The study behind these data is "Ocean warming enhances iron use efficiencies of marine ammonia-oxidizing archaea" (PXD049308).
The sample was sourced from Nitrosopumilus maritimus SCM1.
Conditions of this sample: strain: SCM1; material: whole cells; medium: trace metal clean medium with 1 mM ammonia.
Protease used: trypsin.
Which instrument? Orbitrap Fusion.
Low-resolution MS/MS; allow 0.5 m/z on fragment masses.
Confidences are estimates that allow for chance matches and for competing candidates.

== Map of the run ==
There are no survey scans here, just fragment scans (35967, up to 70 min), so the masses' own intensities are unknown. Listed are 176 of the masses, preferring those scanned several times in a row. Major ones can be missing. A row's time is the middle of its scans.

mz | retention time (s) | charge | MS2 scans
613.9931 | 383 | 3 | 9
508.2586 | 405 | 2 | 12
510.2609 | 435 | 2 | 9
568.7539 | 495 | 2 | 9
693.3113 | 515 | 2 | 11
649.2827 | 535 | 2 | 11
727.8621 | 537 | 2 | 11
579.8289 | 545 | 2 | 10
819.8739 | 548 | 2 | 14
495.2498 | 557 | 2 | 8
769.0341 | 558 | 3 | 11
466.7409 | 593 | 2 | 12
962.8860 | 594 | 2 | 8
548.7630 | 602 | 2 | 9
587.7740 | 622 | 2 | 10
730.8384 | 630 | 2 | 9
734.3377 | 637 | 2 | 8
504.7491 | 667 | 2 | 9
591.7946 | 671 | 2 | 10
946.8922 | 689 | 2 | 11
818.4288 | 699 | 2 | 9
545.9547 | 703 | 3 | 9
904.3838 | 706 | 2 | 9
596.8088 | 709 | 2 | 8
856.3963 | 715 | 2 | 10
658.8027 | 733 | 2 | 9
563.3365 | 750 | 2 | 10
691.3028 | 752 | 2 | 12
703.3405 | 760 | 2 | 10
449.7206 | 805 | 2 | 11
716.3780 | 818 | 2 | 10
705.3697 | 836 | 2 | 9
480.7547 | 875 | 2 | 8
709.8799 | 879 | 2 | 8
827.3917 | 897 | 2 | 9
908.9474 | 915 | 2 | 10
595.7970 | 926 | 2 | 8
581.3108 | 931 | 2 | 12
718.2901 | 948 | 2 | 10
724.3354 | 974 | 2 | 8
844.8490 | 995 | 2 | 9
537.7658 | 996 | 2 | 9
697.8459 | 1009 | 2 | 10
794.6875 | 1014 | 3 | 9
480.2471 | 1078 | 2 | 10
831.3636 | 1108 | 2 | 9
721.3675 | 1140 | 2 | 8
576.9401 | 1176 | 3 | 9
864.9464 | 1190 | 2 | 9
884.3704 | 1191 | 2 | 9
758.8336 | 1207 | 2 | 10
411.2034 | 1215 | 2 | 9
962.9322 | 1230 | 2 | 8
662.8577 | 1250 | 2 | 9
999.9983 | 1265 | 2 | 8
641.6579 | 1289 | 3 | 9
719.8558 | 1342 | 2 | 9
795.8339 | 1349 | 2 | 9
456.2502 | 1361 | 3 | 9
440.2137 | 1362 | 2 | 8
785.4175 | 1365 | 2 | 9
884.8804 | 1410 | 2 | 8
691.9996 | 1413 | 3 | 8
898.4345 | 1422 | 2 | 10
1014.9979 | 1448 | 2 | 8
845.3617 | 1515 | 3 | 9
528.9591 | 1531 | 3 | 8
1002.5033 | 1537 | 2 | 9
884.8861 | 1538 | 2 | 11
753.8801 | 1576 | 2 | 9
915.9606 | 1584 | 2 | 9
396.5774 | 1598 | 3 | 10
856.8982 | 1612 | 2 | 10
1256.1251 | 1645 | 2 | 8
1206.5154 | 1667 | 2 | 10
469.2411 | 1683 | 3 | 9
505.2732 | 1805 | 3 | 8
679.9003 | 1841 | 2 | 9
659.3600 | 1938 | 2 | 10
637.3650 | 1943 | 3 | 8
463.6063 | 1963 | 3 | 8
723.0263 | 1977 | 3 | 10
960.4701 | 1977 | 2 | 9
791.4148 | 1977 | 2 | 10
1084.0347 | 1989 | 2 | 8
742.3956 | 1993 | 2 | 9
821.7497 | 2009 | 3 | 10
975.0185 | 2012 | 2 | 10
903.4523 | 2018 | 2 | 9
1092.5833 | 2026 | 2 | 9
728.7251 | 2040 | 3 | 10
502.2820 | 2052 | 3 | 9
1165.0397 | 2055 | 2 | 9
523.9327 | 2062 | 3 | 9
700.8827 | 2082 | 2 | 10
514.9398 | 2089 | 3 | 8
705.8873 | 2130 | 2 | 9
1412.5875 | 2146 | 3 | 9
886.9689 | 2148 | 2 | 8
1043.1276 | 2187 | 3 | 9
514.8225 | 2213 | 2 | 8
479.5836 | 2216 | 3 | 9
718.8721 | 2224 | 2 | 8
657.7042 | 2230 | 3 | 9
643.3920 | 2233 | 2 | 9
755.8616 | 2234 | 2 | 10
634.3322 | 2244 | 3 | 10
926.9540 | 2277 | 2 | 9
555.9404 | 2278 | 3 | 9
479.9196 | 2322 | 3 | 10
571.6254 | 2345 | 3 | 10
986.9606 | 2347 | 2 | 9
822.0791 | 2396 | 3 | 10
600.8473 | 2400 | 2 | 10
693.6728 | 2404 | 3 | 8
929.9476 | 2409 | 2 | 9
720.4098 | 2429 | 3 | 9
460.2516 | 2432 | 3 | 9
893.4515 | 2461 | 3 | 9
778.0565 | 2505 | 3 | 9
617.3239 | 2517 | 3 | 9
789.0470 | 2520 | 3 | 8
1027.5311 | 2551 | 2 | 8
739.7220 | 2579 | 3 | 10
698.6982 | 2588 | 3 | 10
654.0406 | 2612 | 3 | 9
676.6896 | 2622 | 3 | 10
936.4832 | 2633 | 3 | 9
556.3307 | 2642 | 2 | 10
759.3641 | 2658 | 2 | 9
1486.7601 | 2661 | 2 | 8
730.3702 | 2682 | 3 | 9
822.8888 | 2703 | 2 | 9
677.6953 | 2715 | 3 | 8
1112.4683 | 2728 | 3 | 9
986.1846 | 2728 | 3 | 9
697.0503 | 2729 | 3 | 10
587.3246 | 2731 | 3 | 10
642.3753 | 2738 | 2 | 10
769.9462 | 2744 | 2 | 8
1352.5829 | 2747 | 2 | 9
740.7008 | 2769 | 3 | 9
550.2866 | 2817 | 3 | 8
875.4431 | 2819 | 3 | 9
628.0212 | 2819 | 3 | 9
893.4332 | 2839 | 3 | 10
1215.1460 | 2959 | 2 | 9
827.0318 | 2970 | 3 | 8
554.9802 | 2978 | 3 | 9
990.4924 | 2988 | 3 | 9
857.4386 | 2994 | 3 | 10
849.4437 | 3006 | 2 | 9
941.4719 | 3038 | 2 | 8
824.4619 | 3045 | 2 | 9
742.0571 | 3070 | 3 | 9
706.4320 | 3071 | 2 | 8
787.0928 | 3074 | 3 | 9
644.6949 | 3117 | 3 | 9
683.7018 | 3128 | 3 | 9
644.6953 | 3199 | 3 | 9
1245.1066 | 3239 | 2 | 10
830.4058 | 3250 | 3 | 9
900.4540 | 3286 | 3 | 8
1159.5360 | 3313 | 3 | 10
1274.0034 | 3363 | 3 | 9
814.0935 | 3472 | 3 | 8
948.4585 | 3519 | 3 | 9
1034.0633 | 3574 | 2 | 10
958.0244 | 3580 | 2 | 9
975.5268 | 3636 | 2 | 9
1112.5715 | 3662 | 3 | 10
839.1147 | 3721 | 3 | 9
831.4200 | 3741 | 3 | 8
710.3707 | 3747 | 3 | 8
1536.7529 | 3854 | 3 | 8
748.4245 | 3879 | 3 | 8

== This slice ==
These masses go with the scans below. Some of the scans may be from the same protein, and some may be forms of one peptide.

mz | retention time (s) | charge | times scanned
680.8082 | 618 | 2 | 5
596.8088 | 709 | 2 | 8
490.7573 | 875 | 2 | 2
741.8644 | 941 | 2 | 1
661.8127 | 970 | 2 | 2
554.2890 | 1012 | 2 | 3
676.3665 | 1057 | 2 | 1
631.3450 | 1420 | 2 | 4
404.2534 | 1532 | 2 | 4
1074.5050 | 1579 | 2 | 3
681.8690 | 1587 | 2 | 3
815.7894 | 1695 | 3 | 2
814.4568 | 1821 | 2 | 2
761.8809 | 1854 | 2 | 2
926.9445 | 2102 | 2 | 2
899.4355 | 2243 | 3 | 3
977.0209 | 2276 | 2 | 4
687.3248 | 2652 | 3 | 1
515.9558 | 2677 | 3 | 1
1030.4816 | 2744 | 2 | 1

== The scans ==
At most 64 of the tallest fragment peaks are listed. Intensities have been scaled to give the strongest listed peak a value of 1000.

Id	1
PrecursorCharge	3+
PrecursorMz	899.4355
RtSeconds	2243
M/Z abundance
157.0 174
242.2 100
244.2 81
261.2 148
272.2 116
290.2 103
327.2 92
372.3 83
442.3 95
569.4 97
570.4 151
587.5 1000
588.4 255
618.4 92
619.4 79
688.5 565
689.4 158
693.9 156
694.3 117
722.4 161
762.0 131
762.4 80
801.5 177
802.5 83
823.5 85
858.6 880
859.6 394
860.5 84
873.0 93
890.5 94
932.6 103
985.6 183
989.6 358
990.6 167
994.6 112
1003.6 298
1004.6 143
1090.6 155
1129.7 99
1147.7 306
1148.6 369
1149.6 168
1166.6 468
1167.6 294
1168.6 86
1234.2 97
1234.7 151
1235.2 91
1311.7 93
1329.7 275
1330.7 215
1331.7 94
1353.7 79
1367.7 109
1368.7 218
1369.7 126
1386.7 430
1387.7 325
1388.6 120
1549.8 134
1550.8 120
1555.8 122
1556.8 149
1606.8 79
Interpretation: EC[Carbamidomethyl]YIRPLAYYGYGTMGLTPTQNK
Probability correct: 99%
Peak annotations:
261.2 y(2)
587.5 y(5)
688.5 y(6)
801.5 y(7)
858.6 y(8)
989.6 y(9)
1090.6 y(10)
1147.7 y(11)
1367.7 y(13)
290.2 b(2)
722.4 b(5)
932.6 b(7)
1003.6 b(8)
1166.6 b(9)
1329.7 b(10)
1386.7 b(11)
693.9 b(11)^2
1549.8 b(12)
1606.8 b(13)
244.2 y(2)-NH3
372.3 y(3)-NH3
569.4 y(5)-H2O
570.4 y(5)-NH3
1129.7 y(11)-H2O
272.2 b(2)-H2O
985.6 b(8)-H2O
1148.6 b(9)-H2O
1311.7 b(10)-H2O
1368.7 b(11)-H2O
588.4 y(5) M+1
689.4 y(6) M+1
802.5 y(7) M+1
859.6 y(8) M+1
990.6 y(9) M+1
1004.6 b(8) M+1
1167.6 b(9) M+1
1330.7 b(10) M+1
1369.7 b(11)-H2O M+1
1387.7 b(11) M+1
1550.8 b(12) M+1

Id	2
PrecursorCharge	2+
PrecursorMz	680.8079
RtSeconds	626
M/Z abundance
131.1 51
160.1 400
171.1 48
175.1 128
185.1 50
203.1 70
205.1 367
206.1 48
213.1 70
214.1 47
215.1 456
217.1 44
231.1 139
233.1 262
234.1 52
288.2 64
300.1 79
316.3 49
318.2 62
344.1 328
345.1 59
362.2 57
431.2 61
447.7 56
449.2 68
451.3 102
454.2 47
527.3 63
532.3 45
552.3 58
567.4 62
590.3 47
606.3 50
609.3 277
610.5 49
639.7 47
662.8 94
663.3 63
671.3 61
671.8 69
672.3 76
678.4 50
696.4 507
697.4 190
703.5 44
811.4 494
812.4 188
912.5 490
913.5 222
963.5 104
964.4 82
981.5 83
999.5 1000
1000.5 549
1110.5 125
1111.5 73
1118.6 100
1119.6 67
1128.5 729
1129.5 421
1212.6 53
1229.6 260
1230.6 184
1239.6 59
Interpretation: MTESTDSGTYIR
Probability correct: 99%
Peak annotations:
175.1 y(1)
288.2 y(2)
451.3 y(3)
552.3 y(4)
609.3 y(5)
696.4 y(6)
811.4 y(7)
912.5 y(8)
999.5 y(9)
1128.5 y(10)
1229.6 y(11)
233.1 b(2)
362.2 b(3)
449.2 b(4)
678.4 y(6)-H2O
981.5 y(9)-H2O
1110.5 y(10)-H2O
1212.6 y(11)-NH3
215.1 b(2)-H2O
344.1 b(3)-H2O
431.2 b(4)-H2O
532.3 b(5)-H2O
205.1 a(2)
671.8 prec-H2O^2
610.5 y(5) M+1
697.4 y(6) M+1
812.4 y(7) M+1
913.5 y(8) M+1
1000.5 y(9) M+1
1129.5 y(10) M+1
1230.6 y(11) M+1

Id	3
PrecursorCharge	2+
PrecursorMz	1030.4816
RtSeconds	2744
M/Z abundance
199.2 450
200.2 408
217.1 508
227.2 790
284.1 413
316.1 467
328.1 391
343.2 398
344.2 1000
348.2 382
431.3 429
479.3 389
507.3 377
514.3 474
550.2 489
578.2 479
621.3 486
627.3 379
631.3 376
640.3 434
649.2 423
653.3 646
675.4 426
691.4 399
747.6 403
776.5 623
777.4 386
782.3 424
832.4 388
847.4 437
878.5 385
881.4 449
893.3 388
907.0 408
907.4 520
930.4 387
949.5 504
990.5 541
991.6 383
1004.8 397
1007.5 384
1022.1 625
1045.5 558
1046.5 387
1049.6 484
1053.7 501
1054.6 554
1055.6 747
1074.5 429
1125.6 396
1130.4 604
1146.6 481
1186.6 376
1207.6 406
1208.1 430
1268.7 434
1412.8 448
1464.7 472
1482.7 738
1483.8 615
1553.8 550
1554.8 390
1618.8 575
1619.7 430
Interpretation: DDLYAADEIFMTGTAAEVK
Probability correct: 99%
Peak annotations:
675.4 y(7)
776.5 y(8)
907.4 y(9)
1054.6 y(10)
1482.7 y(14)
1553.8 y(15)
344.2 b(3)
507.3 b(4)
578.2 b(5)
649.2 b(6)
893.3 b(8)
316.1 a(3)
777.4 y(8) M+1
1483.8 y(14) M+1
1554.8 y(15) M+1

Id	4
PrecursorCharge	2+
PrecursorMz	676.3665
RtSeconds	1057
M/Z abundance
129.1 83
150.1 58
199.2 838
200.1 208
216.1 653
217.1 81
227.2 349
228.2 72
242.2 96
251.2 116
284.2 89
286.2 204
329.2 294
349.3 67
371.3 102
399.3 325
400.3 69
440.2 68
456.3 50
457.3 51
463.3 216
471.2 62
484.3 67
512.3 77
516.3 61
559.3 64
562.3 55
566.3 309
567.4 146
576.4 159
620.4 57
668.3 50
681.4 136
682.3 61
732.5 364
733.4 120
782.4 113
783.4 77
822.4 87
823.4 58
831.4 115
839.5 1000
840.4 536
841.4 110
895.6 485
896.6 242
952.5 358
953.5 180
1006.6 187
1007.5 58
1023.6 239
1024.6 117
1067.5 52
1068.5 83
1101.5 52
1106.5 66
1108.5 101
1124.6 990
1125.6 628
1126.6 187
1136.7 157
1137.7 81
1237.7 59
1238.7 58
Interpretation: TNLQYGVINTTK
Probability correct: 99%
Peak annotations:
349.3 y(3)
463.3 y(4)
576.4 y(5)
732.5 y(7)
895.6 y(8)
1023.6 y(9)
512.3 y(9)^2
1136.7 y(10)
216.1 b(2)
329.2 b(3)
457.3 b(4)
620.4 b(5)
129.1 y(1)-H2O
559.3 y(5)-NH3
1006.6 y(9)-NH3
199.2 b(2)-NH3
440.2 b(4)-NH3
733.4 y(7) M+1
896.6 y(8) M+1
1007.5 y(9)-NH3 M+1
1024.6 y(9) M+1
1137.7 y(10) M+1

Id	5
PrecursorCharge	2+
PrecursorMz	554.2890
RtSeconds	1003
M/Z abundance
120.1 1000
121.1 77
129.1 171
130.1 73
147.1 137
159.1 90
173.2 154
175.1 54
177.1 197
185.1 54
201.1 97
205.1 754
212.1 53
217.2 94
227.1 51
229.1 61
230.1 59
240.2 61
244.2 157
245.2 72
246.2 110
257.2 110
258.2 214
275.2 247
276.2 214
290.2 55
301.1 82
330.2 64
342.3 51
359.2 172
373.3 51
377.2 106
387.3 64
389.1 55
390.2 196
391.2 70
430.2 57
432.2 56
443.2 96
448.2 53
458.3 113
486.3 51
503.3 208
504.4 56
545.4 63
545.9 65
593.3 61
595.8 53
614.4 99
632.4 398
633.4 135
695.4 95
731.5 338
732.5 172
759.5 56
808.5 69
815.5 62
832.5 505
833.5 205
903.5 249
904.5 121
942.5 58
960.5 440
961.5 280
Interpretation: ESATVTC[Carbamidomethyl]LVK
Probability correct: 35%
Next best: IDQYVVNEK (35%)
More than one sequence is compatible with the scan.
Peak annotations for the leading candidate:
147.1 y(1)
246.2 y(2)
359.2 y(3)
217.2 b(2)
389.1 b(4)
129.1 y(1)-H2O
229.1 y(2)-NH3
342.3 y(3)-NH3
731.5 b(7)-H2O
545.4 prec-H2O^2
732.5 b(7)-H2O M+1

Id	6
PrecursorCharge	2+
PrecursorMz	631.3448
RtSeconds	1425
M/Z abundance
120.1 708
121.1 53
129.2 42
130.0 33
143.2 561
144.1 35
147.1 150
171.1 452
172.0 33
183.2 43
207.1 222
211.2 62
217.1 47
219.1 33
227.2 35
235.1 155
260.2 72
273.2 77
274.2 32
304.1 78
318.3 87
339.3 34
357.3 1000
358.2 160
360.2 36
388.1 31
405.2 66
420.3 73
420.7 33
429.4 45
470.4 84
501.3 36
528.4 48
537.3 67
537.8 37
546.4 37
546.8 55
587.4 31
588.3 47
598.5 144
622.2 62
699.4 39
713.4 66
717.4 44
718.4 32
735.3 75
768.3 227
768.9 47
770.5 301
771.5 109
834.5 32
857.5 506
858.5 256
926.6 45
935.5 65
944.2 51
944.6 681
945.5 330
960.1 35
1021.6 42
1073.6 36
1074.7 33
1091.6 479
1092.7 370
Interpretation: AVFSSGDQIPLK
Probability correct: 99%
Peak annotations:
147.1 y(1)
260.2 y(2)
357.3 y(3)
470.4 y(4)
598.5 y(5)
713.4 y(6)
770.5 y(7)
857.5 y(8)
429.4 y(8)^2
944.6 y(9)
1091.6 y(10)
546.4 y(10)^2
171.1 b(2)
318.3 b(3)
405.2 b(4)
129.2 y(1)-H2O
339.3 y(3)-H2O
926.6 y(9)-H2O
1073.6 y(10)-H2O
143.2 a(2)
120.1 imm. F
358.2 y(3) M+1
771.5 y(7) M+1
858.5 y(8) M+1
945.5 y(9) M+1
1092.7 y(10) M+1

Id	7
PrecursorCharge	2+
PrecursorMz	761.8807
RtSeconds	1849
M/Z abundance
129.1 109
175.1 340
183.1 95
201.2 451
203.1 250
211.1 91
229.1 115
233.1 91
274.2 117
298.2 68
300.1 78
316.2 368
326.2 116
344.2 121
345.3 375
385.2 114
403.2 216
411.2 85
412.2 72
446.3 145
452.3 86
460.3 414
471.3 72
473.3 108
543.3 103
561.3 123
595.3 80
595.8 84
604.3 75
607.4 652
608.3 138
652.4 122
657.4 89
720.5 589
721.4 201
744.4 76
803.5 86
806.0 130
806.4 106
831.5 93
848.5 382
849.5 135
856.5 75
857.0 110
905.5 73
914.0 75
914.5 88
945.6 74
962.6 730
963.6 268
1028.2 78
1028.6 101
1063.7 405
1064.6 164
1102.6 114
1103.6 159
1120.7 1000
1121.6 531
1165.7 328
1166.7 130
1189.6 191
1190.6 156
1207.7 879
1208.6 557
Interpretation: SDLSGTNQLFDAVR
Probability correct: 99%
Peak annotations:
274.2 y(2)
345.3 y(3)
607.4 y(5)
720.5 y(6)
848.5 y(7)
962.6 y(8)
1063.7 y(9)
1120.7 y(10)
1207.7 y(11)
604.3 y(11)^2
203.1 b(2)
316.2 b(3)
403.2 b(4)
561.3 b(6)
803.5 b(8)
831.5 y(7)-NH3
945.6 y(8)-NH3
1102.6 y(10)-H2O
1103.6 y(10)-NH3
1189.6 y(11)-H2O
298.2 b(3)-H2O
385.2 b(4)-H2O
543.3 b(6)-H2O
657.4 b(7)-H2O
175.1 y(1) or a(2)
460.3 y(4) or b(5)
608.3 y(5) M+1
721.4 y(6) M+1
849.5 y(7) M+1
963.6 y(8) M+1
1064.6 y(9) M+1
1121.6 y(10) M+1
1190.6 y(11)-H2O M+1
1208.6 y(11) M+1

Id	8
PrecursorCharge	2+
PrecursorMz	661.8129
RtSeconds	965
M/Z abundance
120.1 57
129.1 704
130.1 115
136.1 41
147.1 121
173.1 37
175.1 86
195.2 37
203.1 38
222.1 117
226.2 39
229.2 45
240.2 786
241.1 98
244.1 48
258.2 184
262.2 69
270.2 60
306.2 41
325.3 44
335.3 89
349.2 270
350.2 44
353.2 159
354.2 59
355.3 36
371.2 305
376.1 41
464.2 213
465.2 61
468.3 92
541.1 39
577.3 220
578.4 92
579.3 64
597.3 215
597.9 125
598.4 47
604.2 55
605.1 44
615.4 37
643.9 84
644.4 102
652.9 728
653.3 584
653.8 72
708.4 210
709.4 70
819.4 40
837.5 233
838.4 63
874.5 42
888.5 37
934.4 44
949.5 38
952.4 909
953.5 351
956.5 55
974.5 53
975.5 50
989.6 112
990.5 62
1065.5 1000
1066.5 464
Interpretation: EKIDEMLDSDK
Probability correct: 99%
Peak annotations:
147.1 y(1)
262.2 y(2)
349.2 y(3)
464.2 y(4)
577.3 y(5)
708.4 y(6)
837.5 y(7)
952.4 y(8)
1065.5 y(9)
258.2 b(2)
371.2 b(3)
615.4 b(5)
974.5 b(8)
129.1 y(1)-H2O
244.1 y(2)-H2O
819.4 y(7)-H2O
934.4 y(8)-H2O
240.2 b(2)-H2O
353.2 b(3)-H2O
468.3 b(4)-H2O
956.5 b(8)-H2O
597.3 b(5)-H2O or y(10)^2
652.9 prec-H2O^2
350.2 y(3) M+1
465.2 y(4) M+1
578.4 y(5) M+1
709.4 y(6) M+1
838.4 y(7) M+1
953.5 y(8) M+1
1066.5 y(9) M+1

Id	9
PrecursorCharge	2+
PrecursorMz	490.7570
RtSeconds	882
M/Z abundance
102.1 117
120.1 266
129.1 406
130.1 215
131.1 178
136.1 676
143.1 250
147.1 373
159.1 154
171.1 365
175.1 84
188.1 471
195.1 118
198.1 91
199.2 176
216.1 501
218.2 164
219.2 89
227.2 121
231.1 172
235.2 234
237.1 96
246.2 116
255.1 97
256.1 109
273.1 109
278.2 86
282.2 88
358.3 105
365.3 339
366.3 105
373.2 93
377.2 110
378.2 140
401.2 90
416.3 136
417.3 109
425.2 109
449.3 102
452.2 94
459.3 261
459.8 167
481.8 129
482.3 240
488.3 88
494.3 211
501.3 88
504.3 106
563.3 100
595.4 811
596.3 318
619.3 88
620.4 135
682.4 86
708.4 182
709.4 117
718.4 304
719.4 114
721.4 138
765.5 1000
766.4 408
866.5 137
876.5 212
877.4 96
Interpretation: NTGITEFAK
Probability correct: 99%
Peak annotations:
147.1 y(1)
218.2 y(2)
365.3 y(3)
494.3 y(4)
595.4 y(5)
708.4 y(6)
765.5 y(7)
866.5 y(8)
216.1 b(2)
273.1 b(3)
129.1 y(1)-H2O
198.1 b(2)-H2O
199.2 b(2)-NH3
255.1 b(3)-H2O
256.1 b(3)-NH3
188.1 a(2)
481.8 prec-H2O^2
120.1 imm. F
366.3 y(3) M+1
596.3 y(5) M+1
766.4 y(7) M+1

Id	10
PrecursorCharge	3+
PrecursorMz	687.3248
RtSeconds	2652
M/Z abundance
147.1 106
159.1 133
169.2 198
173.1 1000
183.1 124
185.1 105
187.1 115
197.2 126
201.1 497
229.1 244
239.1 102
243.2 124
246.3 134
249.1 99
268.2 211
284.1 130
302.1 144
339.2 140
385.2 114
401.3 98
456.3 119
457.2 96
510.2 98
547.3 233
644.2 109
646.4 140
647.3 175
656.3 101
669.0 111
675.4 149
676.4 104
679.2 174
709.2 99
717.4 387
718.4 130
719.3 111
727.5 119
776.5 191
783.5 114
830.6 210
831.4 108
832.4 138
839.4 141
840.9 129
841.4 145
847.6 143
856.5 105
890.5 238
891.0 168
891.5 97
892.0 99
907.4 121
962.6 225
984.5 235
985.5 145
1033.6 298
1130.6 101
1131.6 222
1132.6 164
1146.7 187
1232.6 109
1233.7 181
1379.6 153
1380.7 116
Same neutral mass as scan 3, in a different charge state, but 2 min earlier. The peaks in common include that scan's y(7), y(8) and y(9).
Interpretation: DDLYAADEIFMTGTAAEVK
Probability correct: 90%
Peak annotations:
147.1 y(1)
246.3 y(2)
675.4 y(7)
776.5 y(8)
907.4 y(9)
229.1 y(2)-NH3

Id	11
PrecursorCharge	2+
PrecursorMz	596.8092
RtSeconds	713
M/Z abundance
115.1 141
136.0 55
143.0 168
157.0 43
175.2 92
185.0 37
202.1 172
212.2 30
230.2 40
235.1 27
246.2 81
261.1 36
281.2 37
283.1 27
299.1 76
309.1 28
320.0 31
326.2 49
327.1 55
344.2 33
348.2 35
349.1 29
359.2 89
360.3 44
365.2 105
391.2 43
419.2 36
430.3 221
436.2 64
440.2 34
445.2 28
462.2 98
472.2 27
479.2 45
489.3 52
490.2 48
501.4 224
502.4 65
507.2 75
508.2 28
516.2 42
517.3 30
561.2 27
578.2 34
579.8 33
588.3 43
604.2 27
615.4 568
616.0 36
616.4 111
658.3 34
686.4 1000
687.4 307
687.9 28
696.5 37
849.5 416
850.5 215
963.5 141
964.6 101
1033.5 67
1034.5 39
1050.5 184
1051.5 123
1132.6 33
Interpretation: AASNYANAALAR
Probability correct: 99%
Peak annotations:
175.2 y(1)
246.2 y(2)
359.2 y(3)
430.3 y(4)
501.4 y(5)
615.4 y(6)
686.4 y(7)
849.5 y(8)
963.5 y(9)
1050.5 y(10)
143.0 b(2)
230.2 b(3)
344.2 b(4)
507.2 b(5)
578.2 b(6)
1033.5 y(10)-NH3
212.2 b(3)-H2O
326.2 b(4)-H2O
327.1 b(4)-NH3
489.3 b(5)-H2O
115.1 a(2)
202.1 a(3)
479.2 a(5)
136.0 imm. Y
502.4 y(5) M+1
508.2 b(5) M+1
687.4 y(7) M+1
850.5 y(8) M+1
964.6 y(9) M+1
1034.5 y(10)-NH3 M+1
1051.5 y(10) M+1

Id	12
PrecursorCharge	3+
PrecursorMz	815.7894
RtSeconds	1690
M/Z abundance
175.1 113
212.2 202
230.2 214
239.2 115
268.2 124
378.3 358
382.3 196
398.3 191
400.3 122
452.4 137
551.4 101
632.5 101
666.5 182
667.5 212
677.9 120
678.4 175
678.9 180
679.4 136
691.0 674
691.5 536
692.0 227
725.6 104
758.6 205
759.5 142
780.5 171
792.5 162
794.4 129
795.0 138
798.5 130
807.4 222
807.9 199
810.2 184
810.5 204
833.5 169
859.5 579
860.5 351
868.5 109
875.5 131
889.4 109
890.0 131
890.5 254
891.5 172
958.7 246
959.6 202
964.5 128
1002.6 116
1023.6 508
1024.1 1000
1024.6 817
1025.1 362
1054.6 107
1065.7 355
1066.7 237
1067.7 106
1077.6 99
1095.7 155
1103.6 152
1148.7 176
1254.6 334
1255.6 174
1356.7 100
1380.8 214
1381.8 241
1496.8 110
Interpretation: LGTKPAVLAVDPTSHVTGGAILGDR
Probability correct: 90%
Peak annotations:
175.1 y(1)
758.6 y(8)
859.5 y(9)
958.7 y(10)
1095.7 y(11)
1380.8 y(14)
691.0 y(14)^2
833.5 y(17)^2
890.0 y(18)^2
1023.6 y(21)^2
725.6 y(22)^3
400.3 b(4)
667.5 b(7)
780.5 b(8)
1065.7 b(11)
632.5 b(13)^2
794.4 b(16)^2
382.3 b(4)-H2O
551.4 b(6)-NH3
810.2 prec-H2O^3
860.5 y(9) M+1
1066.7 b(11) M+1

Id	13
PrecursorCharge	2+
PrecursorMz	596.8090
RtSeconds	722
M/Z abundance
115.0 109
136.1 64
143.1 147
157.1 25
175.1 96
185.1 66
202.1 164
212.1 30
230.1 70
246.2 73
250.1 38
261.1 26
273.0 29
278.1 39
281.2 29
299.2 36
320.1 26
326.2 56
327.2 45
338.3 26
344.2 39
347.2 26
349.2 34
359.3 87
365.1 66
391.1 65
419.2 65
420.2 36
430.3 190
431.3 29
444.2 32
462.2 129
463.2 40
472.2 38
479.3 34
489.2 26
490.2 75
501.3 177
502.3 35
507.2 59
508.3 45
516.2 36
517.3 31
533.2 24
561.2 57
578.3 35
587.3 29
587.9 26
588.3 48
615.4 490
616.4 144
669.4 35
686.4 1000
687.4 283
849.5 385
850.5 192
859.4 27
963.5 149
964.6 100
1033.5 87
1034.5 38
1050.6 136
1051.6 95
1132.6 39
The same precursor as scan 11 and at about the same time. Shared peaks include that scan's y(3), y(4), y(5), y(6), y(7), y(8), y(9) and y(10).
Interpretation: AASNYANAALAR
Probability correct: 99%
Peak annotations:
175.1 y(1)
246.2 y(2)
359.3 y(3)
430.3 y(4)
501.3 y(5)
615.4 y(6)
686.4 y(7)
849.5 y(8)
963.5 y(9)
1050.6 y(10)
143.1 b(2)
230.1 b(3)
344.2 b(4)
507.2 b(5)
578.3 b(6)
157.1 y(1)-H2O
669.4 y(7)-NH3
1033.5 y(10)-NH3
212.1 b(3)-H2O
326.2 b(4)-H2O
489.2 b(5)-H2O
490.2 b(5)-NH3
561.2 b(6)-NH3
115.0 a(2)
202.1 a(3)
479.3 a(5)
587.9 prec-H2O^2
136.1 imm. Y
431.3 y(4) M+1
502.3 y(5) M+1
616.4 y(6) M+1
687.4 y(7) M+1
850.5 y(8) M+1
964.6 y(9) M+1
1034.5 y(10)-NH3 M+1
1051.6 y(10) M+1

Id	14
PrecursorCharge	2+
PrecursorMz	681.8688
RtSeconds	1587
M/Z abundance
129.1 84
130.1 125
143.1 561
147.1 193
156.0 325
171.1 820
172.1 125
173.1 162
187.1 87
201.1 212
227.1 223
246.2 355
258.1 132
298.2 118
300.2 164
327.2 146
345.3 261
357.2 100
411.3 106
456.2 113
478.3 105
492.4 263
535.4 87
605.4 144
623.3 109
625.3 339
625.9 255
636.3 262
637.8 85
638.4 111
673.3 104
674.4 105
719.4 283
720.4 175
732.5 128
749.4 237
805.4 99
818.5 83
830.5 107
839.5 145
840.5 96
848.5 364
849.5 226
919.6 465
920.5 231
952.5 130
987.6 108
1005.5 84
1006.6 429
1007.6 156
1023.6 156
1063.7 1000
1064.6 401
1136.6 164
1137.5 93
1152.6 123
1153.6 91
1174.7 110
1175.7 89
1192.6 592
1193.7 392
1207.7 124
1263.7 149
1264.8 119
Interpretation: VAEGSAENIFVVK
Probability correct: 99%
Peak annotations:
147.1 y(1)
246.2 y(2)
345.3 y(3)
492.4 y(4)
605.4 y(5)
719.4 y(6)
848.5 y(7)
919.6 y(8)
1006.6 y(9)
1063.7 y(10)
1192.6 y(11)
1263.7 y(12)
171.1 b(2)
300.2 b(3)
357.2 b(4)
129.1 y(1)-H2O
130.1 y(1)-NH3
327.2 y(3)-H2O
830.5 y(7)-H2O
143.1 a(2)
849.5 y(7) M+1
920.5 y(8) M+1
1007.6 y(9) M+1
1064.6 y(10) M+1
1193.7 y(11) M+1
1264.8 y(12) M+1

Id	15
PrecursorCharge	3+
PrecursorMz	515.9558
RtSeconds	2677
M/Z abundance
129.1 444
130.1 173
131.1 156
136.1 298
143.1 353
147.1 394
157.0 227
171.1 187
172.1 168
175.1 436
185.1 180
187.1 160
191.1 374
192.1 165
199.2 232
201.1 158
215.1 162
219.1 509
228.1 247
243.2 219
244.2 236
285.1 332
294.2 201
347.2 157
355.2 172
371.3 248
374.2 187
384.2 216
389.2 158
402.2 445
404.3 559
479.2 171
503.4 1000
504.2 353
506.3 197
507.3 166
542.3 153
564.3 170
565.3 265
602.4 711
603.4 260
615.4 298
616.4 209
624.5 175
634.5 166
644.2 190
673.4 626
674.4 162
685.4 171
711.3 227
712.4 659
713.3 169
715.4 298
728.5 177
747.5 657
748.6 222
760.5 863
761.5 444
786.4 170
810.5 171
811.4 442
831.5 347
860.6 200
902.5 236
Interpretation: SSAGVIEAASAVVGSLK
Probability correct: 99%
Peak annotations:
147.1 y(1)
347.2 y(3)
404.3 y(4)
503.4 y(5)
602.4 y(6)
673.4 y(7)
760.5 y(8)
831.5 y(9)
902.5 y(10)
175.1 b(2)
402.2 b(5)
715.4 b(8)
786.4 b(9)
129.1 y(1)-H2O
243.2 y(2)-NH3
157.0 b(2)-H2O
228.1 b(3)-H2O
285.1 b(4)-H2O
384.2 b(5)-H2O
374.2 a(5)
644.2 b(7) or b(15)^2
504.2 y(5) M+1
603.4 y(6) M+1
674.4 y(7) M+1
761.5 y(8) M+1

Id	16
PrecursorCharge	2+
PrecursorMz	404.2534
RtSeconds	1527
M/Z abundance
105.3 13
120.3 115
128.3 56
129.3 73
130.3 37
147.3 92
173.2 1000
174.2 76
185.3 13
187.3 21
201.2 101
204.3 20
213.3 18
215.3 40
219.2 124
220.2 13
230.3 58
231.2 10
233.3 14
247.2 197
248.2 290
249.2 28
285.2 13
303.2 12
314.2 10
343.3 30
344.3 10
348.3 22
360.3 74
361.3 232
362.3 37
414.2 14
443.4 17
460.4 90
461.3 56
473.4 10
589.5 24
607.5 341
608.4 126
Interpretation: SIFVLTK
Probability correct: 99%
Peak annotations:
147.3 y(1)
248.2 y(2)
361.3 y(3)
460.4 y(4)
607.5 y(5)
201.2 b(2)
348.3 b(3)
129.3 y(1)-H2O
230.3 y(2)-H2O
343.3 y(3)-H2O
589.5 y(5)-H2O
173.2 a(2)
120.3 imm. F
362.3 y(3) M+1
608.4 y(5) M+1

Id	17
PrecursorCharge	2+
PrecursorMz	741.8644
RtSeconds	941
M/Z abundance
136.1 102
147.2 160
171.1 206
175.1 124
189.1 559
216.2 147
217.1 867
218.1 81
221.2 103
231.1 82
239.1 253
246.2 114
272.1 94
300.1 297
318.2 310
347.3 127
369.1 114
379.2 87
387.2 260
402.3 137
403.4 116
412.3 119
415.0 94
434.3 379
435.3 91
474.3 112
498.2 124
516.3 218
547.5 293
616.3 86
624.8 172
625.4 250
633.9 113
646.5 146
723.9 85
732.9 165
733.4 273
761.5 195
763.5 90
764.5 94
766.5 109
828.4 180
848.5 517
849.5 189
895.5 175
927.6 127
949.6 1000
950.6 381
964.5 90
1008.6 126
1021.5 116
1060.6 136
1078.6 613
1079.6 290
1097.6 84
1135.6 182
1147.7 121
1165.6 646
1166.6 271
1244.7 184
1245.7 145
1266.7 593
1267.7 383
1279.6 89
Interpretation: SETSETSDVISTVK
Probability correct: 99%
Peak annotations:
147.2 y(1)
246.2 y(2)
347.3 y(3)
434.3 y(4)
547.5 y(5)
646.5 y(6)
761.5 y(7)
848.5 y(8)
949.6 y(9)
1078.6 y(10)
1165.6 y(11)
1266.7 y(12)
633.9 y(12)^2
217.1 b(2)
318.2 b(3)
1060.6 y(10)-H2O
300.1 b(3)-H2O
387.2 b(4)-H2O
516.3 b(5)-H2O
189.1 a(2)
1021.5 a(10)
732.9 prec-H2O^2
435.3 y(4) M+1
849.5 y(8) M+1
950.6 y(9) M+1
1079.6 y(10) M+1
1166.6 y(11) M+1
1267.7 y(12) M+1

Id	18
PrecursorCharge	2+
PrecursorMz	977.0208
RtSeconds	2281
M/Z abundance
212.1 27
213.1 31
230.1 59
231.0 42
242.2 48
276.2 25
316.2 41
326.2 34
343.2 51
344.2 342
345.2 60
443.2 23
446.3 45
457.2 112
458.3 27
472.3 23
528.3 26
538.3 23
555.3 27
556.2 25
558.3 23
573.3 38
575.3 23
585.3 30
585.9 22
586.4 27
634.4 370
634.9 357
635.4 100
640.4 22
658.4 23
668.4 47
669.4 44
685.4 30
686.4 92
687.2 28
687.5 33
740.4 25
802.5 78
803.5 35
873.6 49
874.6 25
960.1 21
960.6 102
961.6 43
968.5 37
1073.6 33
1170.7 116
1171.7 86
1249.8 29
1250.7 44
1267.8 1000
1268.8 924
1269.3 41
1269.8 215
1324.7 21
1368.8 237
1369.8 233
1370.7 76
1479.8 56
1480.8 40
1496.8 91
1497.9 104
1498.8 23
Interpretation: DDIIQTPPLSAGGLEGITR
Probability correct: 99%
Peak annotations:
276.2 y(2)
446.3 y(4)
575.3 y(5)
802.5 y(8)
873.6 y(9)
960.6 y(10)
1073.6 y(11)
1170.7 y(12)
585.9 y(12)^2
1267.8 y(13)
634.4 y(13)^2
1368.8 y(14)
1496.8 y(15)
344.2 b(3)
457.2 b(4)
585.3 b(5)
686.4 b(6)
558.3 y(5)-NH3
1249.8 y(13)-H2O
1250.7 y(13)-NH3
213.1 b(2)-H2O
326.2 b(3)-H2O
668.4 b(6)-H2O
316.2 a(3)
658.4 a(6)
458.3 b(4) M+1
803.5 y(8) M+1
874.6 y(9) M+1
961.6 y(10) M+1
1171.7 y(12) M+1
1268.8 y(13) M+1
1369.8 y(14) M+1
1497.9 y(15) M+1

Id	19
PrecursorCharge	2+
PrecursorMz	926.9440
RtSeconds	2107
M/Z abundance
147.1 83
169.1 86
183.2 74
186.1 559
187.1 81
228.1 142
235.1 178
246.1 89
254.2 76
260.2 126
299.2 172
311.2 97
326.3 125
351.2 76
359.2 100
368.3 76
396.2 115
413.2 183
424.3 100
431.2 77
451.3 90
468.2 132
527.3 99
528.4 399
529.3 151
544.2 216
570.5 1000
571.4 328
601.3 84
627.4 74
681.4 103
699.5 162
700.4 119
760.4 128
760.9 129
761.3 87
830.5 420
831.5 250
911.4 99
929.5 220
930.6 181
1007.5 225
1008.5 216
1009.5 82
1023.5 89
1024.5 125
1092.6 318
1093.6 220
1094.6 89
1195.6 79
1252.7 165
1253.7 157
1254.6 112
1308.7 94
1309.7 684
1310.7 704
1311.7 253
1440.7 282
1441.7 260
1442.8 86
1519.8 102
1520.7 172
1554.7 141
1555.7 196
Interpretation: ANINMGC[Carbamidomethyl]YVMEPNVLK
Probability correct: 99%
Peak annotations:
147.1 y(1)
260.2 y(2)
359.2 y(3)
570.5 y(5)
699.5 y(6)
830.5 y(7)
929.5 y(8)
1092.6 y(9)
1252.7 y(10)
1309.7 y(11)
1440.7 y(12)
1554.7 y(13)
186.1 b(2)
299.2 b(3)
413.2 b(4)
544.2 b(5)
601.3 b(6)
761.3 b(7)
1023.5 b(9)
681.4 y(6)-H2O
169.1 b(2)-NH3
396.2 b(4)-NH3
527.3 b(5)-NH3
571.4 y(5) M+1
831.5 y(7) M+1
1093.6 y(9) M+1
1253.7 y(10) M+1
1310.7 y(11) M+1
1441.7 y(12) M+1

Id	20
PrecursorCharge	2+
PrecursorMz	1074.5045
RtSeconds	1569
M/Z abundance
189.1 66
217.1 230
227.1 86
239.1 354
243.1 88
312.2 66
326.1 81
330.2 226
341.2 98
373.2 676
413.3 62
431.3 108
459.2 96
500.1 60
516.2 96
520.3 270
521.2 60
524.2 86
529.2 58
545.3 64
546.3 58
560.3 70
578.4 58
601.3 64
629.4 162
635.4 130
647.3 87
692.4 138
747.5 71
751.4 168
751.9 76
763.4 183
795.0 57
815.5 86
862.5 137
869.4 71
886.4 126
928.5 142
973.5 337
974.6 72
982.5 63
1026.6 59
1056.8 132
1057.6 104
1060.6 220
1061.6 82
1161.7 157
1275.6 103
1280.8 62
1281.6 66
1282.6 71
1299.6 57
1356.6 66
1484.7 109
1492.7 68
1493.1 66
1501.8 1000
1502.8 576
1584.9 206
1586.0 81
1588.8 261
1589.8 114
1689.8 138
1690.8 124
Interpretation: SEIETSPENTSPENIFPEK
Probability correct: 99%
Peak annotations:
373.2 y(3)
520.3 y(4)
747.5 y(6)
973.5 y(8)
1060.6 y(9)
1161.7 y(10)
1275.6 y(11)
1501.8 y(13)
751.4 y(13)^2
1588.8 y(14)
795.0 y(14)^2
1689.8 y(15)
217.1 b(2)
330.2 b(3)
459.2 b(4)
560.3 b(5)
647.3 b(6)
1484.7 y(13)-NH3
312.2 b(3)-H2O
189.1 a(2)
431.3 a(4)
629.4 b(6)-H2O or y(11)-H2O^2
521.2 y(4) M+1
974.6 y(8) M+1
1061.6 y(9) M+1
1502.8 y(13) M+1
1589.8 y(14) M+1
1690.8 y(15) M+1

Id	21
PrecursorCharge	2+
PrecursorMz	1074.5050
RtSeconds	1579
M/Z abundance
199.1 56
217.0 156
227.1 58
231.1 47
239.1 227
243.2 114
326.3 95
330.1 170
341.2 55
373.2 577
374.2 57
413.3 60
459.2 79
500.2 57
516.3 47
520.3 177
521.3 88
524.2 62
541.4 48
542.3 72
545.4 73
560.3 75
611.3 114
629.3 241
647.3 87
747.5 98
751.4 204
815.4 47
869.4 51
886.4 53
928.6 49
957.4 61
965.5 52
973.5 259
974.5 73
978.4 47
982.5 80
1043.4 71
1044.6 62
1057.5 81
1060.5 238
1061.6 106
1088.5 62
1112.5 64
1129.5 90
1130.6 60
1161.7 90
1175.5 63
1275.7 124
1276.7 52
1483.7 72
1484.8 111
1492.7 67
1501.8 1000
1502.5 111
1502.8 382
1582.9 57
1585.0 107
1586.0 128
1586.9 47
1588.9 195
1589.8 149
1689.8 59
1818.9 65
The same precursor as scan 20 and at about the same time. Shared peaks include scan 20's y(8), y(9), y(10), y(11), y(13), y(13)^2, y(14) and y(15).
Interpretation: SEIETSPENTSPENIFPEK
Probability correct: 99%
Peak annotations:
373.2 y(3)
520.3 y(4)
747.5 y(6)
973.5 y(8)
1060.5 y(9)
1161.7 y(10)
1275.7 y(11)
1501.8 y(13)
751.4 y(13)^2
1588.9 y(14)
1689.8 y(15)
1818.9 y(16)
217.0 b(2)
330.1 b(3)
459.2 b(4)
560.3 b(5)
647.3 b(6)
1088.5 b(10)
1175.5 b(11)
1043.4 y(9)-NH3
1483.7 y(13)-H2O
1484.8 y(13)-NH3
199.1 b(2)-H2O
542.3 b(5)-H2O
629.3 b(6)-H2O
374.2 y(3) M+1
974.5 y(8) M+1
1061.6 y(9) M+1
1276.7 y(11) M+1
1589.8 y(14) M+1

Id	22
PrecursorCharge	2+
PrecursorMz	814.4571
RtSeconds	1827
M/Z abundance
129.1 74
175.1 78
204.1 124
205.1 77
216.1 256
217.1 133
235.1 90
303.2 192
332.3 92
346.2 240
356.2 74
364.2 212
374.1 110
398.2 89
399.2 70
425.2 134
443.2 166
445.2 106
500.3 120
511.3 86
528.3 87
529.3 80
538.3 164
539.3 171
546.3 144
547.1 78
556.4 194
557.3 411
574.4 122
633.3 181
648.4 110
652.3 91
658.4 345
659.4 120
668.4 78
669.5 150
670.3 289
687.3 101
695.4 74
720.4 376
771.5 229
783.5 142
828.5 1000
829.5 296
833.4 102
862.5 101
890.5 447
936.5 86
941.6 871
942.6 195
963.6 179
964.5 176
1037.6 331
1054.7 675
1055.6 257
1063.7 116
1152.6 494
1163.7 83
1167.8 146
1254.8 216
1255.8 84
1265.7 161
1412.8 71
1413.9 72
Interpretation: NTGTSIIIGITGPAGAGK
Probability correct: 99%
Peak annotations:
204.1 y(2)
332.3 y(4)
500.3 y(6)
557.3 y(7)
658.4 y(8)
771.5 y(9)
828.5 y(10)
941.6 y(11)
1054.7 y(12)
1167.8 y(13)
1254.8 y(14)
1412.8 y(16)
216.1 b(2)
374.1 b(4)
574.4 b(6)
687.3 b(7)
129.1 y(1)-H2O
539.3 y(7)-H2O
356.2 b(4)-H2O
443.2 b(5)-H2O
556.4 b(6)-H2O
670.3 b(7)-NH3
783.5 b(8)-NH3
346.2 a(4)
546.3 a(6)
669.5 b(7)-H2O or y(15)-H2O^2
829.5 y(10) M+1
942.6 y(11) M+1
1055.6 y(12) M+1
1255.8 y(14) M+1
1413.9 y(16) M+1

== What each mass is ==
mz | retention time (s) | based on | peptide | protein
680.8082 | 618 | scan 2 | MTESTDSGTYIR | LAO/AO transport system ATPase (A9A2E0)
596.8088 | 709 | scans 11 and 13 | AASNYANAALAR | ilvE
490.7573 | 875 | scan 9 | NTGITEFAK | LAO/AO transport system ATPase (A9A2E0)
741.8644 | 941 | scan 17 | SETSETSDVISTVK | Tetratricopeptide TPR_2 repeat protein (A9A463)
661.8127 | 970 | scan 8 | EKIDEMLDSDK | LAO/AO transport system ATPase (A9A2E0)
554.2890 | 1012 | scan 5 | ESATVTC[Carbamidomethyl]LVK (only a guess) | -
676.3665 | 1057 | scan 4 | TNLQYGVINTTK | Nucleotidyl transferase (A9A224)
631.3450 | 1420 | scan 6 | AVFSSGDQIPLK | Late embryogenesis abundant protein LEA-2 subgroup domain-containing protein (A9A2V4)
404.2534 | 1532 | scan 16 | SIFVLTK | Late embryogenesis abundant protein LEA-2 subgroup domain-containing protein (A9A2V4)
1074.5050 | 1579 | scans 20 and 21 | SEIETSPENTSPENIFPEK | Tetratricopeptide TPR_2 repeat protein (A9A463)
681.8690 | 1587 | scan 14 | VAEGSAENIFVVK | ilvE
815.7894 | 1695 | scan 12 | LGTKPAVLAVDPTSHVTGGAILGDR | LAO/AO transport system ATPase (A9A2E0)
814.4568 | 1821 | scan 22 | NTGTSIIIGITGPAGAGK | LAO/AO transport system ATPase (A9A2E0)
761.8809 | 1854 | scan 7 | SDLSGTNQLFDAVR | LAO/AO transport system ATPase (A9A2E0)
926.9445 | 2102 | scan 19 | ANINMGC[Carbamidomethyl]YVMEPNVLK | Nucleotidyl transferase (A9A224)
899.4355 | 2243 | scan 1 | EC[Carbamidomethyl]YIRPLAYYGYGTMGLTPTQNK | ilvE
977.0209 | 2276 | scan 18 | DDIIQTPPLSAGGLEGITR | ilvE
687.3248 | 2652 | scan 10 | DDLYAADEIFMTGTAAEVK | ilvE
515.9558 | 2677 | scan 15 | SSAGVIEAASAVVGSLK | DNA repair protein (A9A260)
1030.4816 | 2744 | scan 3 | DDLYAADEIFMTGTAAEVK | ilvE

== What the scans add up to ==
- Scans 1, 3, 10, 11, 13, 14 and 18: 5 peptides of Branched-chain-amino-acid aminotransferase (ilvE, A9A1W7). These scans cover residues 92-114, 158-169, 189-220 and 242-260 of its 304 residues.
- Scans 2, 7, 8, 9, 12 and 22: 6 peptides of LAO/AO transport system ATPase (Nmar_0955, A9A2E0). These scans cover residues 39-56, 70-94, 97-108, 190-203, 223-231 and 266-276 of its 305 residues.
- Scans 4 and 19: 2 peptides of Nucleotidyl transferase (Nmar_0541, A9A224). These scans cover residues 139-150 and 165-180 of its 238 residues.
- Scans 6 and 16: 2 peptides of Late embryogenesis abundant protein LEA-2 subgroup domain-containing protein (Nmar_1735, A9A2V4). These scans cover residues 104-122 of its 164 residues.
- Scans 17, 20 and 21: 2 peptides of Tetratricopeptide TPR_2 repeat protein (Nmar_0351, A9A463). These scans cover residues 491-523 of its 553 residues.